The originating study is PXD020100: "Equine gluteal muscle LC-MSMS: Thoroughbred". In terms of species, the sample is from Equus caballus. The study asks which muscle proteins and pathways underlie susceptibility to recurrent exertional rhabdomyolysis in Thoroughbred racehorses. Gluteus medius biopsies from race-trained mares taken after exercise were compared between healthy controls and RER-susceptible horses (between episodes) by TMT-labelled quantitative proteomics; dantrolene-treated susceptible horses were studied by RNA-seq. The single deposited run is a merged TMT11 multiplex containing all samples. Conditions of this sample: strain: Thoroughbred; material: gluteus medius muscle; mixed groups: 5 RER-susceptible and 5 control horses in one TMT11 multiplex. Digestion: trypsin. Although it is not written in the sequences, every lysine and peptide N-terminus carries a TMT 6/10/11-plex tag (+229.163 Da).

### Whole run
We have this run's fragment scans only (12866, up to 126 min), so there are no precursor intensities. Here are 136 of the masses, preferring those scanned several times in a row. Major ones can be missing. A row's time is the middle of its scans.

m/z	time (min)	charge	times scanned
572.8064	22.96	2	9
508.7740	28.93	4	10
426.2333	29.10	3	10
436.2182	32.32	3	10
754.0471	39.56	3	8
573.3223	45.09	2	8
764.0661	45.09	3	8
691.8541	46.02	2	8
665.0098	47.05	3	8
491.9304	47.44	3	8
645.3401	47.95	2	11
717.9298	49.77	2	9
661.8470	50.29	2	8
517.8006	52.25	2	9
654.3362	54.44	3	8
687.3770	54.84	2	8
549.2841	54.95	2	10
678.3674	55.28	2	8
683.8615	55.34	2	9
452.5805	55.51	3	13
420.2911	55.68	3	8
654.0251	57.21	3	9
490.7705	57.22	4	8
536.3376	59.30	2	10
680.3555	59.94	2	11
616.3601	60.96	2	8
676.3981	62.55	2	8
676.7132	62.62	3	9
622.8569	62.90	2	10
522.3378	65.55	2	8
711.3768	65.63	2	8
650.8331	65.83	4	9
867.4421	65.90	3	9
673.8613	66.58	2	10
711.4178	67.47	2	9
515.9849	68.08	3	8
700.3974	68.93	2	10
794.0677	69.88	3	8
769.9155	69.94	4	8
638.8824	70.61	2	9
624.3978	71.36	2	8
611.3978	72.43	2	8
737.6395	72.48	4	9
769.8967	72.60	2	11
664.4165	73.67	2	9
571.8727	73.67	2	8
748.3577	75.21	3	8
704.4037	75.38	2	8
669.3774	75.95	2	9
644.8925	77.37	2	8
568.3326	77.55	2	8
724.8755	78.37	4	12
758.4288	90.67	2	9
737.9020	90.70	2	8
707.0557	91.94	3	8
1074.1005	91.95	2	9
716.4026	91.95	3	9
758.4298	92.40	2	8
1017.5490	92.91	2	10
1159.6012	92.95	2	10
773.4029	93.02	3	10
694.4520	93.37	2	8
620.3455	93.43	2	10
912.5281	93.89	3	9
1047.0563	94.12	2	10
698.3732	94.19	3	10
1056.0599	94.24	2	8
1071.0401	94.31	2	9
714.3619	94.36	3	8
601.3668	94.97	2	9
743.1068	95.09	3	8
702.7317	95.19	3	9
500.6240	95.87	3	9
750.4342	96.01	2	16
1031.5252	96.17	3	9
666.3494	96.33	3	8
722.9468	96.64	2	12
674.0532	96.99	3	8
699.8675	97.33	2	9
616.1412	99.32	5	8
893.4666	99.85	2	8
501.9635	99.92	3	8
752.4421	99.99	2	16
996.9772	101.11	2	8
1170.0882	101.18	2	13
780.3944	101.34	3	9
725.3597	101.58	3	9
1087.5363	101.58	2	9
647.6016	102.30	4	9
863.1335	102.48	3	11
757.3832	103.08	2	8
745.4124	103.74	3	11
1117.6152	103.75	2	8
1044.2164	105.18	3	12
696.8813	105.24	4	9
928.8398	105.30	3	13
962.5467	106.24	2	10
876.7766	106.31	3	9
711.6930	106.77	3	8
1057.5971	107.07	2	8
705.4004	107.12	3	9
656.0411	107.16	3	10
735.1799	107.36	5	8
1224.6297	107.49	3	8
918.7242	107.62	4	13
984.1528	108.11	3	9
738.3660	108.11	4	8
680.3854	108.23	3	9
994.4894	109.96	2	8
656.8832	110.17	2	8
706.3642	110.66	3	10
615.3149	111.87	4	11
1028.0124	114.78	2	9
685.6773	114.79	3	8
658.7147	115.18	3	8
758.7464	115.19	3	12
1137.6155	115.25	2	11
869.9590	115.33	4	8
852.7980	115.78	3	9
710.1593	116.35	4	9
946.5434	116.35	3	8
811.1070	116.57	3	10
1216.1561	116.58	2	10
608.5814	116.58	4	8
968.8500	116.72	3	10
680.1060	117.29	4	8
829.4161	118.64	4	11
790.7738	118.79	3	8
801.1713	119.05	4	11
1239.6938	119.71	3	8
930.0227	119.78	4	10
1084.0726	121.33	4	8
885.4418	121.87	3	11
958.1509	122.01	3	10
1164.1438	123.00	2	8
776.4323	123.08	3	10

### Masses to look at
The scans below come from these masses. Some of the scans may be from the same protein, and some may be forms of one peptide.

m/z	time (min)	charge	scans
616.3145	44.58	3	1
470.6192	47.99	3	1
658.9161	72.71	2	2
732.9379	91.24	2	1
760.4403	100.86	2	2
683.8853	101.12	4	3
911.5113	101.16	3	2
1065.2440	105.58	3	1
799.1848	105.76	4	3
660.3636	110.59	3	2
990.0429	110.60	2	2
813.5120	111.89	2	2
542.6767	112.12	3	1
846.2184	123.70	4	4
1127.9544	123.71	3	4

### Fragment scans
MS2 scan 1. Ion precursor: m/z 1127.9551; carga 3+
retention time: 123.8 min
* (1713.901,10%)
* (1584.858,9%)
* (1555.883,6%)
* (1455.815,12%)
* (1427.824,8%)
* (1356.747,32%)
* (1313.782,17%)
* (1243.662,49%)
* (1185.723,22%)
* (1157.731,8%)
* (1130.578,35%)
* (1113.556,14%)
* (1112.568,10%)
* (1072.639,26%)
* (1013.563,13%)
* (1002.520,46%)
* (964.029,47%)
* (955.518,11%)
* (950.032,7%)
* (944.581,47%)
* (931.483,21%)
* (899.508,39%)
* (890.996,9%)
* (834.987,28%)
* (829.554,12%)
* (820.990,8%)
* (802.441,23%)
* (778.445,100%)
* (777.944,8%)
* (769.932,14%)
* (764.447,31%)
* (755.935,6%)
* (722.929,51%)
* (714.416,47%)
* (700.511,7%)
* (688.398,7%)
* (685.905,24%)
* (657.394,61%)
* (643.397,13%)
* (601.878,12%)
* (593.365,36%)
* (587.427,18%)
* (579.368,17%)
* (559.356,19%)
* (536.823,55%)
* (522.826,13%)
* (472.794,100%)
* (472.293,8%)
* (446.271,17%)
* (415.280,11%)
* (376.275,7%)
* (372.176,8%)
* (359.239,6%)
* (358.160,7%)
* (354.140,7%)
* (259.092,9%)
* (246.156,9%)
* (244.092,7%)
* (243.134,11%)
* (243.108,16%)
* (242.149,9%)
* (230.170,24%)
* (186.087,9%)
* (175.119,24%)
Matches:
* KLEDQLQGGQIEEVILQAENELSLAR [secure, 99%]
Source protein: NADH dehydrogenase [ubiquinone] 1 alpha subcomplex subunit 5 (K9KEN6)
Fragment annotation: {"y1": 175.119, "int. QG": 186.087, "whole tag": 230.170, "int. QL": 242.149, "int. QGG": 243.108, "int. LE": 243.134, "int. DQ": 244.092, "y2": 246.156, "int. EE": 259.092, "int. LED": 358.160, "y3": 359.239, "int. IEE": 372.176, "b3++": 415.280, "y4": 446.271, "b4++": 472.794, "b5++": 536.823, "y5": 559.356, "b1": 587.427, "b6++": 593.365, "b7++": 657.394, "b8++": 685.905, "y6": 688.398, "b2": 700.511, "b9++": 714.416, "b10-NH3++": 769.932, "b10++": 778.445, "y7": 802.441, "b3": 829.554, "b11++": 834.987, "b12-NH3++": 890.996, "b12++": 899.508, "y8": 931.483, "b4": 944.581, "b13-NH3++": 955.518, "b13++": 964.029, "y9": 1002.520, "b14++": 1013.563, "b5": 1072.639, "y10-H2O": 1112.568, "y10-NH3": 1113.556, "y10": 1130.578, "a6": 1157.731, "b6": 1185.723, "y11": 1243.662, "b7": 1313.782, "y12": 1356.747, "b9": 1427.824, "y13": 1455.815, "b10": 1555.883, "y14": 1584.858, "y15": 1713.901}

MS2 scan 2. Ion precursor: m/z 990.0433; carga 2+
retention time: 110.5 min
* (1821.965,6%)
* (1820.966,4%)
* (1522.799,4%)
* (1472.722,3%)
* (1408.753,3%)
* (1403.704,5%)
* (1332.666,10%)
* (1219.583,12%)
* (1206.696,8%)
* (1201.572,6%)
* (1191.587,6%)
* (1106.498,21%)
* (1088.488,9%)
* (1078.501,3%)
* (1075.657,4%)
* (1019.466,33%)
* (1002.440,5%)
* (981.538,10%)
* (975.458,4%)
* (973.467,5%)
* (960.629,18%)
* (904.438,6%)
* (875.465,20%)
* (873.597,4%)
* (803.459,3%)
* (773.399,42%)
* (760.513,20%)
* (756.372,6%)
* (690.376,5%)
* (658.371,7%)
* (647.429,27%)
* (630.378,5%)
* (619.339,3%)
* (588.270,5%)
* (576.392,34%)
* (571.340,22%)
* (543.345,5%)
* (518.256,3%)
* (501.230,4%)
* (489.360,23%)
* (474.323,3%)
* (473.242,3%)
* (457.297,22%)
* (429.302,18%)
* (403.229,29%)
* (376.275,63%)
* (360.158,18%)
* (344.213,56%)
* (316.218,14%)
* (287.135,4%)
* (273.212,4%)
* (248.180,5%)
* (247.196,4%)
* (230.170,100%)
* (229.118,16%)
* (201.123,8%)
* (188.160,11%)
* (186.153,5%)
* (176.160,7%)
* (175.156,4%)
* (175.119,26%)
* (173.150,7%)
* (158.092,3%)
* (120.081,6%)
Matches:
* NLNSDMDSILASLK [secure, 99%]
Source protein: Trifunctional enzyme subunit alpha, mitochondrial (HADHA, A0A9L0R7T0)
Fragment annotation: {"int. SI": 201.123, "whole tag": 230.170, "a1": 316.218, "b1": 344.213, "y1": 376.275, "a2": 429.302, "b2": 457.297, "y2": 489.360, "a3": 543.345, "b3": 571.340, "y3": 576.392, "a4": 630.378, "y4": 647.429, "b4": 658.371, "b5-NH3": 756.372, "y5": 760.513, "b5": 773.399, "y6": 873.597, "b6": 904.438, "y7": 960.629, "p-NH3++": 981.538, "b7-NH3": 1002.440, "b7": 1019.466, "y8": 1075.657, "a8": 1078.501, "b8-H2O": 1088.488, "b8": 1106.498, "a9": 1191.587, "b9-H2O": 1201.572, "y9": 1206.696, "b9": 1219.583, "b10": 1332.666, "b11": 1403.704, "y11": 1408.753, "b12-H2O": 1472.722, "y12": 1522.799}

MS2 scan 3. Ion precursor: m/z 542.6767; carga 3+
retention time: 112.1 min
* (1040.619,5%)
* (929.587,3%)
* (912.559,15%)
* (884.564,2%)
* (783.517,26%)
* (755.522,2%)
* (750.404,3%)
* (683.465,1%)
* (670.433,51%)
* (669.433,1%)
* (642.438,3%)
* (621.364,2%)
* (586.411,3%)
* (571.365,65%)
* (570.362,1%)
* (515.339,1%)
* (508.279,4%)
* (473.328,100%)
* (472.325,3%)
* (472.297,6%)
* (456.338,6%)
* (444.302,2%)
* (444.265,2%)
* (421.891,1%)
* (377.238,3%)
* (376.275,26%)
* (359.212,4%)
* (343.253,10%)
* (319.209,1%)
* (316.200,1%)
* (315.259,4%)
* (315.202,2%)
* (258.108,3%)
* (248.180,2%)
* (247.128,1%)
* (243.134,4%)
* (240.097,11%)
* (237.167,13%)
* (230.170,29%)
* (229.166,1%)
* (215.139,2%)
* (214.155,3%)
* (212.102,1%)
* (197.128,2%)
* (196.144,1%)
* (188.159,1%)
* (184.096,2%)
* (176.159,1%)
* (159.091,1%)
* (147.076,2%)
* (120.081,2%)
Matches:
* ILDVLEQIPK [secure, 99%]
Source protein: NADH dehydrogenase [ubiquinone] 1 alpha subcomplex subunit 5 (K9KEN6)
Fragment annotation: {"int. LE-CO": 215.139, "whole tag": 230.170, "y2++": 237.167, "int. EQ-H2O": 240.097, "int. LE": 243.134, "int. EQ": 258.108, "a1": 315.259, "b1": 343.253, "y1": 376.275, "b2": 456.338, "y2": 473.328, "b3": 571.365, "y3": 586.411, "a4": 642.438, "b4": 670.433, "a5": 755.522, "b5": 783.517, "a6": 884.564, "b6": 912.559, "b7": 1040.619}

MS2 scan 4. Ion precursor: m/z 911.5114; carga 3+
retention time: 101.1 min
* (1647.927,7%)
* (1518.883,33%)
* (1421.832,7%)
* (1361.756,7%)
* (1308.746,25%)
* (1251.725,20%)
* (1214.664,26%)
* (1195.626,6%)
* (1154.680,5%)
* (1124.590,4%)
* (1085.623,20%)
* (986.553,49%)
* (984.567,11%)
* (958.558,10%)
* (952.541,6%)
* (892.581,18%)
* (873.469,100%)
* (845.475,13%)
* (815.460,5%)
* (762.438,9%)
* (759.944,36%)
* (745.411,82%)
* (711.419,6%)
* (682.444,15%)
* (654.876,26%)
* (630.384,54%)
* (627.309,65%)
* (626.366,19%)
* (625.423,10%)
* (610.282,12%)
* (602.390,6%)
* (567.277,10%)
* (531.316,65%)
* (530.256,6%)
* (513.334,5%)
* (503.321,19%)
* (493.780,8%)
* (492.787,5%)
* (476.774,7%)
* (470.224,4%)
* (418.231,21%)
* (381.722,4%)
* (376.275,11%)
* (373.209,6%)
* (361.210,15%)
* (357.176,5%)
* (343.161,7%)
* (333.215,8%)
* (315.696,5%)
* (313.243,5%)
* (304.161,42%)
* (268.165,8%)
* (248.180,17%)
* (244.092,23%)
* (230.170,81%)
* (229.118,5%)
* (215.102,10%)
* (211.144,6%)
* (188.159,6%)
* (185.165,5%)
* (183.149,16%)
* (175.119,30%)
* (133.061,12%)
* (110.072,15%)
Matches:
* MGLVDQLVEPLGPGLKPPEER [secure, 99%]
Source protein: Trifunctional enzyme subunit alpha, mitochondrial (HADHA, A0A9L0R7T0)
Fragment annotation: {"y1": 175.119, "int. PL-CO": 183.149, "int. PL": 211.144, "int. VD": 215.102, "int. VE": 229.118, "whole tag": 230.170, "int. DQ": 244.092, "int. PLG": 268.165, "y2": 304.161, "a1": 333.215, "int. VDQ": 343.161, "int. DQL": 357.176, "b1": 361.210, "b2": 418.231, "y6++": 492.787, "a3": 503.321, "y4": 530.256, "b3": 531.316, "a4": 602.390, "y5-NH3": 610.282, "int. PGLK": 625.423, "y9++": 626.366, "y5": 627.309, "b4": 630.384, "y10++": 654.876, "y11++": 711.419, "b5": 745.411, "y12++": 759.944, "y13-H2O++": 815.460, "a6": 845.475, "b6": 873.469, "a7": 958.558, "y6": 984.567, "b7": 986.553, "b8": 1085.623, "y8": 1154.680, "b9": 1214.664, "y9": 1251.725, "y10": 1308.746, "y11": 1421.832, "y12": 1518.883, "y13": 1647.927}

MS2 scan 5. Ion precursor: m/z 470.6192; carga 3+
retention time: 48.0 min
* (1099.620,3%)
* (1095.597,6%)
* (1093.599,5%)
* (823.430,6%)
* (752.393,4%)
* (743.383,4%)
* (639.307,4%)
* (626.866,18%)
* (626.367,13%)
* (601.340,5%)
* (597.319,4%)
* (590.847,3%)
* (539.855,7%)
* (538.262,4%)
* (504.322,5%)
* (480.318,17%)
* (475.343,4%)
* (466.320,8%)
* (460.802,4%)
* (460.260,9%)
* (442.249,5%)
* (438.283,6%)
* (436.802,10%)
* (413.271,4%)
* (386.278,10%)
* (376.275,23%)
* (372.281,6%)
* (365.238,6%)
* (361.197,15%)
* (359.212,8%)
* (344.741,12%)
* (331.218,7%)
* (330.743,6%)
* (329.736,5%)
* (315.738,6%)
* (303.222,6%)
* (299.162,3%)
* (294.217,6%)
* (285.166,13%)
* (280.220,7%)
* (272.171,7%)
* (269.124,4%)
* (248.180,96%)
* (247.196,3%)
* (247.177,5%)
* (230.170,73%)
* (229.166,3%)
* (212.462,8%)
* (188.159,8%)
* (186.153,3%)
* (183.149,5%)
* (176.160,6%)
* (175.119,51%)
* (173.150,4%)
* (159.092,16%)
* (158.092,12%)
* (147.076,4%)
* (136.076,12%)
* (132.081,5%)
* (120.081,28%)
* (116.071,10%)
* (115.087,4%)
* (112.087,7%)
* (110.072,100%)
Matches:
* KALTSFER [secure, 99%]
Source protein: Trifunctional enzyme subunit alpha, mitochondrial (HADHA, A0A9L0R7T0)
Fragment annotation: {"imm R-NH3": 112.087, "imm F": 120.081, "y1-NH3": 158.092, "y1": 175.119, "whole tag": 230.170, "b1++": 294.217, "b2++": 329.736, "b3++": 386.278, "b4++": 436.802, "b5++": 480.318, "y4": 538.262, "y5": 639.307, "y6": 752.393, "y7": 823.430}

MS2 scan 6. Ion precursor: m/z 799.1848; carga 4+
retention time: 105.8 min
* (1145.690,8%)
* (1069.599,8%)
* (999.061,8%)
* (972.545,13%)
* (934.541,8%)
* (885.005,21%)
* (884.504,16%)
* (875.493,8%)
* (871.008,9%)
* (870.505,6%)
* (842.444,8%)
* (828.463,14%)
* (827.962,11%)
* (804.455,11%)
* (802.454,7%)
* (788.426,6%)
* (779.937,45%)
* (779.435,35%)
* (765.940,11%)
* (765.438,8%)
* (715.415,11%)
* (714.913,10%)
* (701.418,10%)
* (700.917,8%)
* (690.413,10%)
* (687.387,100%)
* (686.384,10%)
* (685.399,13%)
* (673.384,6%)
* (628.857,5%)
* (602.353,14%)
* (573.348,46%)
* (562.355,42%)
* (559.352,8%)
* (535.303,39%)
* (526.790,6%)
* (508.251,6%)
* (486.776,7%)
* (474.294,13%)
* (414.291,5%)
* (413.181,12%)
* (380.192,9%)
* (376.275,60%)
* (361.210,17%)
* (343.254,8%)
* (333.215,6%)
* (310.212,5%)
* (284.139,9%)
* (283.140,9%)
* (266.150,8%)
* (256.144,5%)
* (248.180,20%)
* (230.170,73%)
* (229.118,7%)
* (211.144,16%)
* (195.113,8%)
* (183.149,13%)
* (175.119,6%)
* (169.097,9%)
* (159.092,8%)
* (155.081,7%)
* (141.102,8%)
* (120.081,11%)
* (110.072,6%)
Matches:
* MIQWKPWEPLVEEPPANQWK [secure, 99%]
Source protein: NADH dehydrogenase [ubiquinone] 1 alpha subcomplex subunit 5 (K9KEN6)
Fragment annotation: {"int. PA-CO": 141.102, "imm W": 159.092, "int. PA": 169.097, "int. PL-CO": 183.149, "int. PP": 195.113, "int. PL": 211.144, "int. VE": 229.118, "whole tag": 230.170, "int. PW-CO": 256.144, "int. PPA": 266.150, "int. PAN": 283.140, "int. PW": 284.139, "int. PLV": 310.212, "a1": 333.215, "b1": 361.210, "y1": 376.275, "int. PPAN": 380.192, "int. PWE": 413.181, "b2": 474.294, "y6++": 486.776, "int. PPANQ": 508.251, "y7-NH3++": 526.790, "y7++": 535.303, "y2": 562.355, "b5++": 573.348, "b3": 602.353, "y3-NH3": 673.384, "y3": 690.413, "b7++": 714.913, "b7++ 13C": 715.415, "b8++": 779.435, "b8++ 13C": 779.937, "b4": 788.426, "y4": 804.455, "b9++": 827.962, "b9++ 13C": 828.463, "y5": 875.493, "b10++": 884.504, "b10++ 13C": 885.005, "y6": 972.545, "y7": 1069.599, "b5": 1145.690}

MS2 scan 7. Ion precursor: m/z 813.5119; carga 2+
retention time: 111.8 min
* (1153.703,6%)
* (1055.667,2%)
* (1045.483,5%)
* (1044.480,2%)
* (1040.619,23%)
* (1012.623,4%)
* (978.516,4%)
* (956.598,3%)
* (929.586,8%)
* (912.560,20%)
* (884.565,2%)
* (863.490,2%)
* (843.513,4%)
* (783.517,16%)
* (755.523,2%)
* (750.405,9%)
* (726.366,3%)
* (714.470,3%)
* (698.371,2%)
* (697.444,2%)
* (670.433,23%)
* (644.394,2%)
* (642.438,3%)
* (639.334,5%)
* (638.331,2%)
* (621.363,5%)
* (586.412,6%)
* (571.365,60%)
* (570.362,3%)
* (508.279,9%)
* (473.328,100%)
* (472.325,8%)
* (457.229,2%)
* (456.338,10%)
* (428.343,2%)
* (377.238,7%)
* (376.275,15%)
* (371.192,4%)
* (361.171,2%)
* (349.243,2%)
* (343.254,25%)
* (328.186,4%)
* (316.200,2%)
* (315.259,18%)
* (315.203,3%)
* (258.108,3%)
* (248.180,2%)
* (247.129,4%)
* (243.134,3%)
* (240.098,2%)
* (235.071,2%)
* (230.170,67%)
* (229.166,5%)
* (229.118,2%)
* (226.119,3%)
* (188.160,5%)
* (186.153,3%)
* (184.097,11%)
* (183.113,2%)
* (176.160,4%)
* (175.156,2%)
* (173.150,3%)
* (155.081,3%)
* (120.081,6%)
The same neutral mass as scan 3, at another charge and at about the same time. The peaks in common include scan 3's b3, b4, b5, b6, b7, y1, y2 and y3.
Matches:
* ILDVLEQIPK [secure, 99%]
Source protein: NADH dehydrogenase [ubiquinone] 1 alpha subcomplex subunit 5 (K9KEN6)
Fragment annotation: {"int. LD": 229.118, "whole tag": 230.170, "int. EQ-H2O": 240.098, "int. LE": 243.134, "int. EQ": 258.108, "a1": 315.259, "int. LDV": 328.186, "b1": 343.254, "int. LEQ": 371.192, "y1": 376.275, "a2": 428.343, "b2": 456.338, "int. DVLE": 457.229, "y2": 473.328, "b3": 571.365, "y3": 586.412, "a4": 642.438, "b4": 670.433, "y4-NH3": 697.444, "y4": 714.470, "a5": 755.523, "b5": 783.517, "y5": 843.513, "a6": 884.565, "b6": 912.560, "y6": 956.598, "a7": 1012.623, "b7": 1040.619, "y7": 1055.667, "b8": 1153.703}

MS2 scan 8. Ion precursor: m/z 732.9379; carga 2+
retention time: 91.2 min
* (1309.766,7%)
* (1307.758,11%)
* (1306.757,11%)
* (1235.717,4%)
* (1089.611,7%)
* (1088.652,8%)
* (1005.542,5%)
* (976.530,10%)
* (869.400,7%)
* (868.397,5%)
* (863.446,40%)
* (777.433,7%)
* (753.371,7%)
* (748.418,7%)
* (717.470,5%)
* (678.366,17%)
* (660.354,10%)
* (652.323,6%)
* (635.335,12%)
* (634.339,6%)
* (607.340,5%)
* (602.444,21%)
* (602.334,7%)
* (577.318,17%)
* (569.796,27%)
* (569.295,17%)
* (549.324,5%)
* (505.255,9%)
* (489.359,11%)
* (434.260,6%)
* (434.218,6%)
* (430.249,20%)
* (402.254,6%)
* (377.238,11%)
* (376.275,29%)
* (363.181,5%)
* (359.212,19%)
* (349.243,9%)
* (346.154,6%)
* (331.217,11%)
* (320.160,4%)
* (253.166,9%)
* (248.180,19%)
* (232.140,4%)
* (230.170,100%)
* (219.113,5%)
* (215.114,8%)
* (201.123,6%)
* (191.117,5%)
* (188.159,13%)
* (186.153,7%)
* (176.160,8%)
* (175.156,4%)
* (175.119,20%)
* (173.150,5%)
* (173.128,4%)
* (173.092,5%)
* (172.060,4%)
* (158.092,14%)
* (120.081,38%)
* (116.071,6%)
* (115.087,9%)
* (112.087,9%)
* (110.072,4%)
Matches:
* FGGGSLDLLK [secure, 99%]
Source protein: Trifunctional enzyme subunit alpha, mitochondrial (HADHA, A0A9L0R7T0)
Fragment annotation: {"imm F": 120.081, "whole tag": 230.170, "a1": 349.243, "y1": 376.275, "b1": 377.238, "b2": 434.260, "y2": 489.359, "y3": 602.444, "a5": 607.340, "b5": 635.335, "y4": 717.470, "b6": 748.418, "b7": 863.446, "b8": 976.530, "y9": 1088.652, "b9": 1089.611}

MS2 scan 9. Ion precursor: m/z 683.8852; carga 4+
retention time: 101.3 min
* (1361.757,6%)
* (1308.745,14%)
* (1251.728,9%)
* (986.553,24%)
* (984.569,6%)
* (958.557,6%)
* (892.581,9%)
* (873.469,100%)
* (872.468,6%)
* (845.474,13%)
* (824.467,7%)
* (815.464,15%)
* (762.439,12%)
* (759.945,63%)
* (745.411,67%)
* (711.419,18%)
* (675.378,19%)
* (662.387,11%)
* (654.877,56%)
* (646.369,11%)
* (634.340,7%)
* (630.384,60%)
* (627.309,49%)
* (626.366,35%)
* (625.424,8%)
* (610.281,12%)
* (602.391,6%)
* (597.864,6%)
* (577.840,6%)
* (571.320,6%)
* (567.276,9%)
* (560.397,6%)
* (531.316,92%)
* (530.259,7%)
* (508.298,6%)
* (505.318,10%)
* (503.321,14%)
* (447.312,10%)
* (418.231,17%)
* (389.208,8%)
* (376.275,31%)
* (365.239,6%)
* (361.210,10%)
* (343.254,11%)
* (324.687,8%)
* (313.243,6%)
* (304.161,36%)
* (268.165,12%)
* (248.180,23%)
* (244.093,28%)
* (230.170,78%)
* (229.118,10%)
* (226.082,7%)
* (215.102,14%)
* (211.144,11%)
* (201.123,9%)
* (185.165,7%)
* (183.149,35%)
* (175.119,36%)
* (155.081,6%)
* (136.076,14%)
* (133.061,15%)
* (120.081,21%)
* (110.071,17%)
Same neutral mass as scan 4, in a different charge state and at about the same time. The peaks in common include scan 4's y5, y6, y9, y9++, y10, y10++, y11++ and y12++.
Matches:
* MGLVDQLVEPLGPGLKPPEER [secure, 99%]
Source protein: Trifunctional enzyme subunit alpha, mitochondrial (HADHA, A0A9L0R7T0)
Fragment annotation: {"int. GP": 155.081, "y1": 175.119, "int. PL-CO": 183.149, "int. VE-CO": 201.123, "int. PL": 211.144, "int. VD": 215.102, "int. VE": 229.118, "whole tag": 230.170, "int. DQ": 244.093, "int. PLG": 268.165, "y2": 304.161, "b1": 361.210, "b2": 418.231, "a3": 503.321, "y4": 530.259, "b3": 531.316, "y8++": 577.840, "a4": 602.391, "y5-NH3": 610.281, "int. PGLK": 625.424, "y9++": 626.366, "y5": 627.309, "b4": 630.384, "y10-NH3++": 646.369, "y10++": 654.877, "y11++": 711.419, "b5": 745.411, "y12++": 759.945, "y13-H2O++": 815.464, "y13++": 824.467, "a6": 845.474, "b6": 873.469, "a7": 958.557, "y6": 984.569, "b7": 986.553, "y9": 1251.728, "y10": 1308.745}

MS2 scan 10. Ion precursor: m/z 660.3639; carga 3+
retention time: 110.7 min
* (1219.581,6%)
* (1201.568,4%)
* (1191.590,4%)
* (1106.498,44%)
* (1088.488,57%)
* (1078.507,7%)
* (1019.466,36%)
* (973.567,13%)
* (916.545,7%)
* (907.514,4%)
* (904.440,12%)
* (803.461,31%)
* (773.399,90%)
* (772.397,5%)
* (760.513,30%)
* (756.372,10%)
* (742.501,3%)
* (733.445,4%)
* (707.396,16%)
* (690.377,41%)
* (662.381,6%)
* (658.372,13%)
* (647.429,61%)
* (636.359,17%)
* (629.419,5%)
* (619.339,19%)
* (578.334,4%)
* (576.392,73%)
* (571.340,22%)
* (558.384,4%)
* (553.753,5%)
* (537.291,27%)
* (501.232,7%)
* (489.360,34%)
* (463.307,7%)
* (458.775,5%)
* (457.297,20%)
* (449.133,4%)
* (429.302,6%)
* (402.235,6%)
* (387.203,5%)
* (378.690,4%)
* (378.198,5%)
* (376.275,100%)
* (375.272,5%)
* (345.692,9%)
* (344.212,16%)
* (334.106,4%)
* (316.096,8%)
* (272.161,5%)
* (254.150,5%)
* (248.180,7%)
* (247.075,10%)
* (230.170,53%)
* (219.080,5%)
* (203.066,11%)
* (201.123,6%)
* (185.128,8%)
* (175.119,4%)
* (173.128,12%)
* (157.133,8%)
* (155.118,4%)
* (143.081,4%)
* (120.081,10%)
Same neutral mass as scan 2, at another charge and at about the same time. Shared peaks include scan 2's b7, b8, b9, y1, y2, y3, y4 and y5.
Matches:
* NLNSDMDSILASLK [secure, 99%]
Source protein: Trifunctional enzyme subunit alpha, mitochondrial (HADHA, A0A9L0R7T0)
Fragment annotation: {"int. LA-CO": 157.133, "int. SI-CO": 173.128, "int. LA": 185.128, "int. SI": 201.123, "int. SD": 203.066, "int. DM-CO": 219.080, "whole tag": 230.170, "int. DM": 247.075, "int. LAS-H2O": 254.150, "int. LAS": 272.161, "int. SDM-H2O": 316.096, "int. SDM": 334.106, "b1": 344.212, "y1": 376.275, "a2": 429.302, "int. SDMD": 449.133, "b2": 457.297, "y2": 489.360, "y3-H2O": 558.384, "b3": 571.340, "y3": 576.392, "y4-H2O": 629.419, "y4": 647.429, "b4": 658.372, "y5-H2O": 742.501, "b5-NH3": 756.372, "y5": 760.513, "b5": 773.399, "b6": 904.440, "b7": 1019.466, "a8": 1078.507, "b8-H2O": 1088.488, "b8": 1106.498, "a9": 1191.590, "b9-H2O": 1201.568, "b9": 1219.581}

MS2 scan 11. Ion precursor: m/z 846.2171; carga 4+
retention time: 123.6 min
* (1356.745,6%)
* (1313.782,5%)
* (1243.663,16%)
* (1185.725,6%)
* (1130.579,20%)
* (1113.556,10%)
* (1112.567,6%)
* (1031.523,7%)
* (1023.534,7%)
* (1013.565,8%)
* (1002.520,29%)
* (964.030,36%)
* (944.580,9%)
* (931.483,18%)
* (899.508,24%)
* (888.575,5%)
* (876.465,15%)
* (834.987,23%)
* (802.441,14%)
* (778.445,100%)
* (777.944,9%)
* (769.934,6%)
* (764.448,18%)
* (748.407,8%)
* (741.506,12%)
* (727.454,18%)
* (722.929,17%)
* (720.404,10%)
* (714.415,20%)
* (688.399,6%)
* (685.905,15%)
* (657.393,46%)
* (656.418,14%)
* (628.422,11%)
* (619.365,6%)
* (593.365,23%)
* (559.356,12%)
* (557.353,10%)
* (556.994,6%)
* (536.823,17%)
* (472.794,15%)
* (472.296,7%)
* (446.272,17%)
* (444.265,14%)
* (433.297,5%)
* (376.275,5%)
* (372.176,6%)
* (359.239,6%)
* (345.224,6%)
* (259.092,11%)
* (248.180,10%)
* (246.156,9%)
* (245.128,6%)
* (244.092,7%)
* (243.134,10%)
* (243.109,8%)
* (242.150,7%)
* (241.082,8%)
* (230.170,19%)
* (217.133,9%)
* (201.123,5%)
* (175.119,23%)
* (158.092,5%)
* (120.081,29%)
Same neutral mass as scan 1, at another charge and at about the same time. The peaks in common include scan 1's y5, y6, y7, y8, y9, y10, y11 and y12.
Matches:
* KLEDQLQGGQIEEVILQAENELSLAR [secure, 99%]
Source protein: NADH dehydrogenase [ubiquinone] 1 alpha subcomplex subunit 5 (K9KEN6)
Fragment annotation: {"y1-NH3": 158.092, "y1": 175.119, "int. LS": 201.123, "whole tag": 230.170, "int. EE-H2O": 241.082, "int. QL": 242.150, "int. QGG": 243.109, "int. LE": 243.134, "int. DQ": 244.092, "y2": 246.156, "int. EE": 259.092, "y3": 359.239, "int. IEE": 372.176, "y4": 446.272, "b4++": 472.794, "b5++": 536.823, "y5": 559.356, "b6++": 593.365, "b7++": 657.393, "b8++": 685.905, "y6": 688.399, "b9++": 714.415, "b10-NH3++": 769.934, "b10++": 778.445, "y7": 802.441, "b11++": 834.987, "b12++": 899.508, "y8": 931.483, "b4": 944.580, "b13++": 964.030, "y9": 1002.520, "b14++": 1013.565, "y10-H2O": 1112.567, "y10-NH3": 1113.556, "y10": 1130.579, "b6": 1185.725, "y11": 1243.663, "b7": 1313.782, "y12": 1356.745}

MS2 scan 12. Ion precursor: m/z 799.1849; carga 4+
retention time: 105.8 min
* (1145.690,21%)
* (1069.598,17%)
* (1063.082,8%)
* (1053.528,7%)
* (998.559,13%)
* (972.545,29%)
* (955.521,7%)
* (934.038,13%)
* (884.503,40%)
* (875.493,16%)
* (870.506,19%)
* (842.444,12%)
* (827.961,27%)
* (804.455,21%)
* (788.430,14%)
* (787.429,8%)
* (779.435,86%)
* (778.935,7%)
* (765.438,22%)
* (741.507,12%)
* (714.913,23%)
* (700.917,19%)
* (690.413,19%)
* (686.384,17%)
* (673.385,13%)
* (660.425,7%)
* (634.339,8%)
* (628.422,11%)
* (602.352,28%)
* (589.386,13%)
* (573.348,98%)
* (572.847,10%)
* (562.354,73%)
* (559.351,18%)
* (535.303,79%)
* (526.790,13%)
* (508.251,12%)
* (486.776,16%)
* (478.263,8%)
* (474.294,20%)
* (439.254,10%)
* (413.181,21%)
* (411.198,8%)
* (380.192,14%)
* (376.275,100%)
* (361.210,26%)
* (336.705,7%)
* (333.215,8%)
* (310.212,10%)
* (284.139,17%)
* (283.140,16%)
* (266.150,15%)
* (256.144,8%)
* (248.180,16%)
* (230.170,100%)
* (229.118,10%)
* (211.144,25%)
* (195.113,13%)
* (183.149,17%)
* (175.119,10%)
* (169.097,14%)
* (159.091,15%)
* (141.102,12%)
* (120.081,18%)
The same precursor as scan 6 and at about the same time. Recurring here: scan 6's y2, y3, y4, y5, y6, y6++, y7 and y7++.
Matches:
* MIQWKPWEPLVEEPPANQWK [secure, 99%]
Source protein: NADH dehydrogenase [ubiquinone] 1 alpha subcomplex subunit 5 (K9KEN6)
Fragment annotation: {"int. PA-CO": 141.102, "imm W": 159.091, "int. PA": 169.097, "int. PL-CO": 183.149, "int. PP": 195.113, "int. PL": 211.144, "int. VE": 229.118, "whole tag": 230.170, "int. PW-CO": 256.144, "int. PPA": 266.150, "int. PAN": 283.140, "int. PW": 284.139, "int. PLV": 310.212, "a1": 333.215, "b1": 361.210, "y1": 376.275, "int. PPAN": 380.192, "int. PANQ": 411.198, "int. PWE": 413.181, "int. EPLV": 439.254, "b2": 474.294, "y6-NH3++": 478.263, "y6++": 486.776, "int. PPANQ": 508.251, "y7-NH3++": 526.790, "y7++": 535.303, "y2": 562.354, "b5++": 573.348, "b3": 602.352, "y3-NH3": 673.385, "y3": 690.413, "b7++": 714.913, "b8++": 779.435, "y4-NH3": 787.429, "b4": 788.430, "y4": 804.455, "b9++": 827.961, "y5": 875.493, "b10++": 884.503, "b11++": 934.038, "y6-NH3": 955.521, "y6": 972.545, "b12++": 998.559, "b13++": 1063.082, "y7": 1069.598, "b5": 1145.690}

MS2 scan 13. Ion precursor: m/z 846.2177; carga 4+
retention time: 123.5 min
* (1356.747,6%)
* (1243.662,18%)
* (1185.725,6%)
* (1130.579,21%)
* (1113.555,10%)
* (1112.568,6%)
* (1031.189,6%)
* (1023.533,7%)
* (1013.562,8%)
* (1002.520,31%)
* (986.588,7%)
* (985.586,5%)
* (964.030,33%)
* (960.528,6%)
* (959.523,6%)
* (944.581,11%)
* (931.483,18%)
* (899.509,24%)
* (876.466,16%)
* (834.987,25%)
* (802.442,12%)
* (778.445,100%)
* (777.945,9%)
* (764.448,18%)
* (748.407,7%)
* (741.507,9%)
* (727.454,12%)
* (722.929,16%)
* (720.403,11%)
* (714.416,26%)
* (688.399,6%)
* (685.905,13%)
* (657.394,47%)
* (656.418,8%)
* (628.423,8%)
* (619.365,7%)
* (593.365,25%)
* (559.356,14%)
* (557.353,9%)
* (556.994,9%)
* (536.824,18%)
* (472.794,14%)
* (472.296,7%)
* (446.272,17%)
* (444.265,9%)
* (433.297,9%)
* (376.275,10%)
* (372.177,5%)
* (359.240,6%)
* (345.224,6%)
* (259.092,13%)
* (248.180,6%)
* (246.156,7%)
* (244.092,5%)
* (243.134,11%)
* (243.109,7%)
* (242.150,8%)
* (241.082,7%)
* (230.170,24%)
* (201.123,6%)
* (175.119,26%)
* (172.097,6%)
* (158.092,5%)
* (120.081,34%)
Same neutral mass as scan 1, at another charge and at about the same time. The peaks in common include that scan's y5, y6, y7, y8, y9, y10, y11 and y12.
Matches:
* KLEDQLQGGQIEEVILQAENELSLAR [secure, 99%]
Source protein: NADH dehydrogenase [ubiquinone] 1 alpha subcomplex subunit 5 (K9KEN6)
Fragment annotation: {"y1-NH3": 158.092, "y1": 175.119, "int. LS": 201.123, "whole tag": 230.170, "int. EE-H2O": 241.082, "int. QL": 242.150, "int. QGG": 243.109, "int. LE": 243.134, "int. DQ": 244.092, "y2": 246.156, "int. EE": 259.092, "y3": 359.240, "int. IEE": 372.177, "y4": 446.272, "b4++": 472.794, "b5++": 536.824, "y5": 559.356, "b6++": 593.365, "b7++": 657.394, "b8++": 685.905, "y6": 688.399, "b9++": 714.416, "b10++": 778.445, "y7": 802.442, "b11++": 834.987, "b12++": 899.509, "y8": 931.483, "b4": 944.581, "b13++": 964.030, "y9": 1002.520, "b14++": 1013.562, "y10-H2O": 1112.568, "y10-NH3": 1113.555, "y10": 1130.579, "b6": 1185.725, "y11": 1243.662, "y12": 1356.747}

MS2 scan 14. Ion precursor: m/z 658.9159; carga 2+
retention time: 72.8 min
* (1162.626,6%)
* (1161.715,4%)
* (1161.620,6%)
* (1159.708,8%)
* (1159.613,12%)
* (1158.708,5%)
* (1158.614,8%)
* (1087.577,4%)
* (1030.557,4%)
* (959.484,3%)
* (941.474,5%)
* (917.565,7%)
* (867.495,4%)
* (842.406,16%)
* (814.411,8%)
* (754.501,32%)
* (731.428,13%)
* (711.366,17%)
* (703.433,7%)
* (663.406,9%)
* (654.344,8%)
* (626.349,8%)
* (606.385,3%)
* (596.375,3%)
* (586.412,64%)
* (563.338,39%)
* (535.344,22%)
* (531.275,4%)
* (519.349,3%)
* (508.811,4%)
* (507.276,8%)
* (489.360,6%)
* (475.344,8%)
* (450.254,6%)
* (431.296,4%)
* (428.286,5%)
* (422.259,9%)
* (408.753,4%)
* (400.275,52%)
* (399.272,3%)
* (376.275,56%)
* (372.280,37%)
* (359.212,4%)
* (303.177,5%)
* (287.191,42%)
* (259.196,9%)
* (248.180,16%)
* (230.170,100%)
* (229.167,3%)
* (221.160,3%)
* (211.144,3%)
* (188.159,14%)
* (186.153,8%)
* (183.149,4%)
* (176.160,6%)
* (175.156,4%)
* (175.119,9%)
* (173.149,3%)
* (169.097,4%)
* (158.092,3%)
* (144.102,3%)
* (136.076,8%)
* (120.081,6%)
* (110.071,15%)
Matches:
* GLYPAPLK [secure, 99%]
Source protein: Trifunctional enzyme subunit alpha, mitochondrial (HADHA, A0A9L0R7T0)
Fragment annotation: {"imm Y": 136.076, "int. PA": 169.097, "int. PL-CO": 183.149, "int. PL": 211.144, "whole tag": 230.170, "a1": 259.196, "b1": 287.191, "a2": 372.280, "y1": 376.275, "b2": 400.275, "y2": 489.360, "a3": 535.344, "b3": 563.338, "y3": 586.412, "a5": 703.433, "b5": 731.428, "y5": 754.501, "y6": 917.565}
Likely interfering peptide: GYGFGMVK, charge 2, m/z 658.87; its peaks: b2 450.254, y2 475.344, b3 507.276, y3 606.385, b4 654.344, y4 663.406, b5 711.366, b6 842.406, y6 867.495, b7 941.474, y7 1030.557

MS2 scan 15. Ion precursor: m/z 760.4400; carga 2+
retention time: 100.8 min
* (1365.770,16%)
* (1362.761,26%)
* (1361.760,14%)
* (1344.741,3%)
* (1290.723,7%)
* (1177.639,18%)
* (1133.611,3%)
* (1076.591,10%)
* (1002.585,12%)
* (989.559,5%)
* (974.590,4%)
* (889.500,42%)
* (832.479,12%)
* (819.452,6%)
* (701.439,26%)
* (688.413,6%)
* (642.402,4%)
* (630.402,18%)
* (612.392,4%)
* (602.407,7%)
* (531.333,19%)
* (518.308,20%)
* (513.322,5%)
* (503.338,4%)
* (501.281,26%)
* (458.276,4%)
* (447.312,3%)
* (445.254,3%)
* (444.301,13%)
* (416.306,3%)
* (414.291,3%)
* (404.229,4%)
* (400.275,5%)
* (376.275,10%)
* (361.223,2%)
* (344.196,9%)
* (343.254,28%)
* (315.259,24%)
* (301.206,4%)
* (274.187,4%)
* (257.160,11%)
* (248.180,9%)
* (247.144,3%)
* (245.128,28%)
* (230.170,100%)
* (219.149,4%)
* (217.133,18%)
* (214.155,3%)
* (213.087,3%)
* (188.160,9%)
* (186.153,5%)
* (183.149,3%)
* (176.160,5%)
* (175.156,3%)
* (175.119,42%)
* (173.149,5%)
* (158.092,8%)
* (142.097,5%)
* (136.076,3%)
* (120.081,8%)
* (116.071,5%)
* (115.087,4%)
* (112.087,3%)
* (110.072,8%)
Matches:
* LTSVAMGIPFVR [secure, 99%]
Source protein: Trifunctional enzyme subunit alpha, mitochondrial (HADHA, A0A9L0R7T0)
Fragment annotation: {"imm R-NH3": 112.087, "imm F": 120.081, "y1-NH3": 158.092, "y1": 175.119, "int. PF-CO": 217.133, "int. FV-CO": 219.149, "whole tag": 230.170, "int. PF": 245.128, "int. FV": 247.144, "y2-NH3": 257.160, "y2": 274.187, "a1": 315.259, "b1": 343.254, "int. PFV": 344.196, "y3-NH3": 404.229, "a2": 416.306, "b2": 444.301, "y4-NH3": 501.281, "a3": 503.338, "b3-H2O": 513.322, "y4": 518.308, "b3": 531.333, "a4": 602.407, "b4-H2O": 612.392, "b4": 630.402, "y6": 688.413, "b5": 701.439, "y7": 819.452, "b6": 832.479, "b7": 889.500, "a8": 974.590, "y9": 989.559, "b8": 1002.585, "y10": 1076.591, "y11": 1177.639}

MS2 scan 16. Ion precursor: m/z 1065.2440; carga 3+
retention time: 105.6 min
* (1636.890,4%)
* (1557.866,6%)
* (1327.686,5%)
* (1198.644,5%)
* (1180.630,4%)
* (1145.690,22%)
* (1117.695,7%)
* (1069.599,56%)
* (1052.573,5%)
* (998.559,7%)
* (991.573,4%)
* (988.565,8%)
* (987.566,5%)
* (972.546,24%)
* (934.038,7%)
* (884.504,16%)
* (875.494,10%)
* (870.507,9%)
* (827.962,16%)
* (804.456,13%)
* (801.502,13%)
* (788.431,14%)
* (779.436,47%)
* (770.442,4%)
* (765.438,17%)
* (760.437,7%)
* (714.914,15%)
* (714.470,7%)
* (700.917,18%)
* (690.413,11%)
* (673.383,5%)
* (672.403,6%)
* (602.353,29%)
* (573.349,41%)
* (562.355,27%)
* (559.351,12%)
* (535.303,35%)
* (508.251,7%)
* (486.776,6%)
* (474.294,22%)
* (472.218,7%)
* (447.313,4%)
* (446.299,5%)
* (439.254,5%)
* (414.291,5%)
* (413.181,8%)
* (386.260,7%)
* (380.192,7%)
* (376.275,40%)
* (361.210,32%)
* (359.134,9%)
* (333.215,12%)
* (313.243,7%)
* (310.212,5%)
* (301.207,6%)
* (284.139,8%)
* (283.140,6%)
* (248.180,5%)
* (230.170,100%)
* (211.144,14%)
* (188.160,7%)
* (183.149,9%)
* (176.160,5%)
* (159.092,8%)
The same neutral mass as scan 6, in a different charge state and at about the same time. The peaks in common include scan 6's y2, y3, y4, y5, y6, y6++, y7 and y7++.
Matches:
* MIQWKPWEPLVEEPPANQWK [secure, 99%]
Source protein: NADH dehydrogenase [ubiquinone] 1 alpha subcomplex subunit 5 (K9KEN6)
Fragment annotation: {"imm W": 159.092, "int. PL-CO": 183.149, "int. PL": 211.144, "whole tag": 230.170, "int. PAN": 283.140, "int. PW": 284.139, "int. PLV": 310.212, "a1": 333.215, "b1": 361.210, "y1": 376.275, "int. PPAN": 380.192, "int. PWE": 413.181, "int. EPLV": 439.254, "a2": 446.299, "b2": 474.294, "y6++": 486.776, "int. PPANQ": 508.251, "y7++": 535.303, "y2": 562.355, "b5++": 573.349, "b3": 602.353, "y3-H2O": 672.403, "y3-NH3": 673.383, "y3": 690.413, "b7++": 714.914, "a4": 760.437, "int. KPWE": 770.442, "b8++": 779.436, "b4": 788.431, "y4": 804.456, "b9++": 827.962, "y5": 875.494, "b10++": 884.504, "b11++": 934.038, "y6": 972.546, "b12++": 998.559, "y7-NH3": 1052.573, "y7": 1069.599, "a5": 1117.695, "b5": 1145.690, "y8-H2O": 1180.630, "y8": 1198.644, "y9": 1327.686, "b8": 1557.866, "y12": 1636.890}

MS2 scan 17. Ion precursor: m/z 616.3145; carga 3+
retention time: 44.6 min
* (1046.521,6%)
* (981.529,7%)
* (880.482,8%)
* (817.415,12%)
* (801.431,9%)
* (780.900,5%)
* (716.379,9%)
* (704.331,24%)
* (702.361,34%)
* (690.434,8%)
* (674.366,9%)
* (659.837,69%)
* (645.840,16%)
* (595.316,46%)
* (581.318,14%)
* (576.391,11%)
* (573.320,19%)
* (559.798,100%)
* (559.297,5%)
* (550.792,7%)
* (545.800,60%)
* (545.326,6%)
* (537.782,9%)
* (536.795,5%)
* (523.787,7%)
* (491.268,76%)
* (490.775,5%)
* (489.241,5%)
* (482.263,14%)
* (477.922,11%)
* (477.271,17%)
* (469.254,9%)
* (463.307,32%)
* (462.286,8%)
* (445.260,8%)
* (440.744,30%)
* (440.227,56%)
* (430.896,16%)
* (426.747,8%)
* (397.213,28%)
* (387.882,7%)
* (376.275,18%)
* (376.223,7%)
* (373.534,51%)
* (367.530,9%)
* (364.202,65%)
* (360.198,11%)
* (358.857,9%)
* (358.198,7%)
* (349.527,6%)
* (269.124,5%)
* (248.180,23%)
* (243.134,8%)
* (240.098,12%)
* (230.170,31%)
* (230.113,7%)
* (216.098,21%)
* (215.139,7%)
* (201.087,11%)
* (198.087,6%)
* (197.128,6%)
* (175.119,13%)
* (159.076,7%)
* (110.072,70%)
Matches:
* TNQEVTQISQEGQR [probable, 90%]
Source protein: Trifunctional enzyme subunit alpha, mitochondrial (HADHA, A0A9L0R7T0)
Fragment annotation: {"y1": 175.119, "whole tag": 230.170, "y3": 360.198, "b2": 445.260, "y4": 489.241, "a3": 545.326, "b3": 573.320, "a4": 674.366, "b4": 702.361, "y6": 704.331, "b5": 801.431, "y7": 817.415, "y9": 1046.521}

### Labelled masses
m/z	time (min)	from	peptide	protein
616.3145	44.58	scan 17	TNQEVTQISQEGQR	HADHA
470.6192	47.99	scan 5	KALTSFER	HADHA
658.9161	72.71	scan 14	GLYPAPLK	HADHA
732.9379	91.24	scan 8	FGGGSLDLLK	HADHA
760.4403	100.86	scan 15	LTSVAMGIPFVR	HADHA
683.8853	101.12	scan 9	MGLVDQLVEPLGPGLKPPEER	HADHA
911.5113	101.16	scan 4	MGLVDQLVEPLGPGLKPPEER	HADHA
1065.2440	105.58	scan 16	MIQWKPWEPLVEEPPANQWK	NADH dehydrogenase [ubiquinone] 1 alpha subcomplex subunit 5 (K9KEN6)
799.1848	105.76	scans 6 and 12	MIQWKPWEPLVEEPPANQWK	NADH dehydrogenase [ubiquinone] 1 alpha subcomplex subunit 5 (K9KEN6)
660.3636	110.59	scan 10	NLNSDMDSILASLK	HADHA
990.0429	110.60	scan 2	NLNSDMDSILASLK	HADHA
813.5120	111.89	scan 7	ILDVLEQIPK	NADH dehydrogenase [ubiquinone] 1 alpha subcomplex subunit 5 (K9KEN6)
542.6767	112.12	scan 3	ILDVLEQIPK	NADH dehydrogenase [ubiquinone] 1 alpha subcomplex subunit 5 (K9KEN6)
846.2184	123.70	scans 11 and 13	KLEDQLQGGQIEEVILQAENELSLAR	NADH dehydrogenase [ubiquinone] 1 alpha subcomplex subunit 5 (K9KEN6)
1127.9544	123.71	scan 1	KLEDQLQGGQIEEVILQAENELSLAR	NADH dehydrogenase [ubiquinone] 1 alpha subcomplex subunit 5 (K9KEN6)

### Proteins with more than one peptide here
- Scans 1, 3, 6, 7, 11, 12, 13 and 16: 3 peptides of NADH dehydrogenase [ubiquinone] 1 alpha subcomplex subunit 5 (K9KEN6). These scans cover residues 31-40, 67-92 and 94-113 of its 116 residues.
- Scans 2, 4, 5, 8, 9, 10, 14, 15 and 17: 7 peptides of Trifunctional enzyme subunit alpha, mitochondrial (HADHA, A0A9L0R7T0). These scans cover residues 97-110, 200-220, 253-264, 281-288, 400-407, 596-605 and 632-645 of its 748 residues.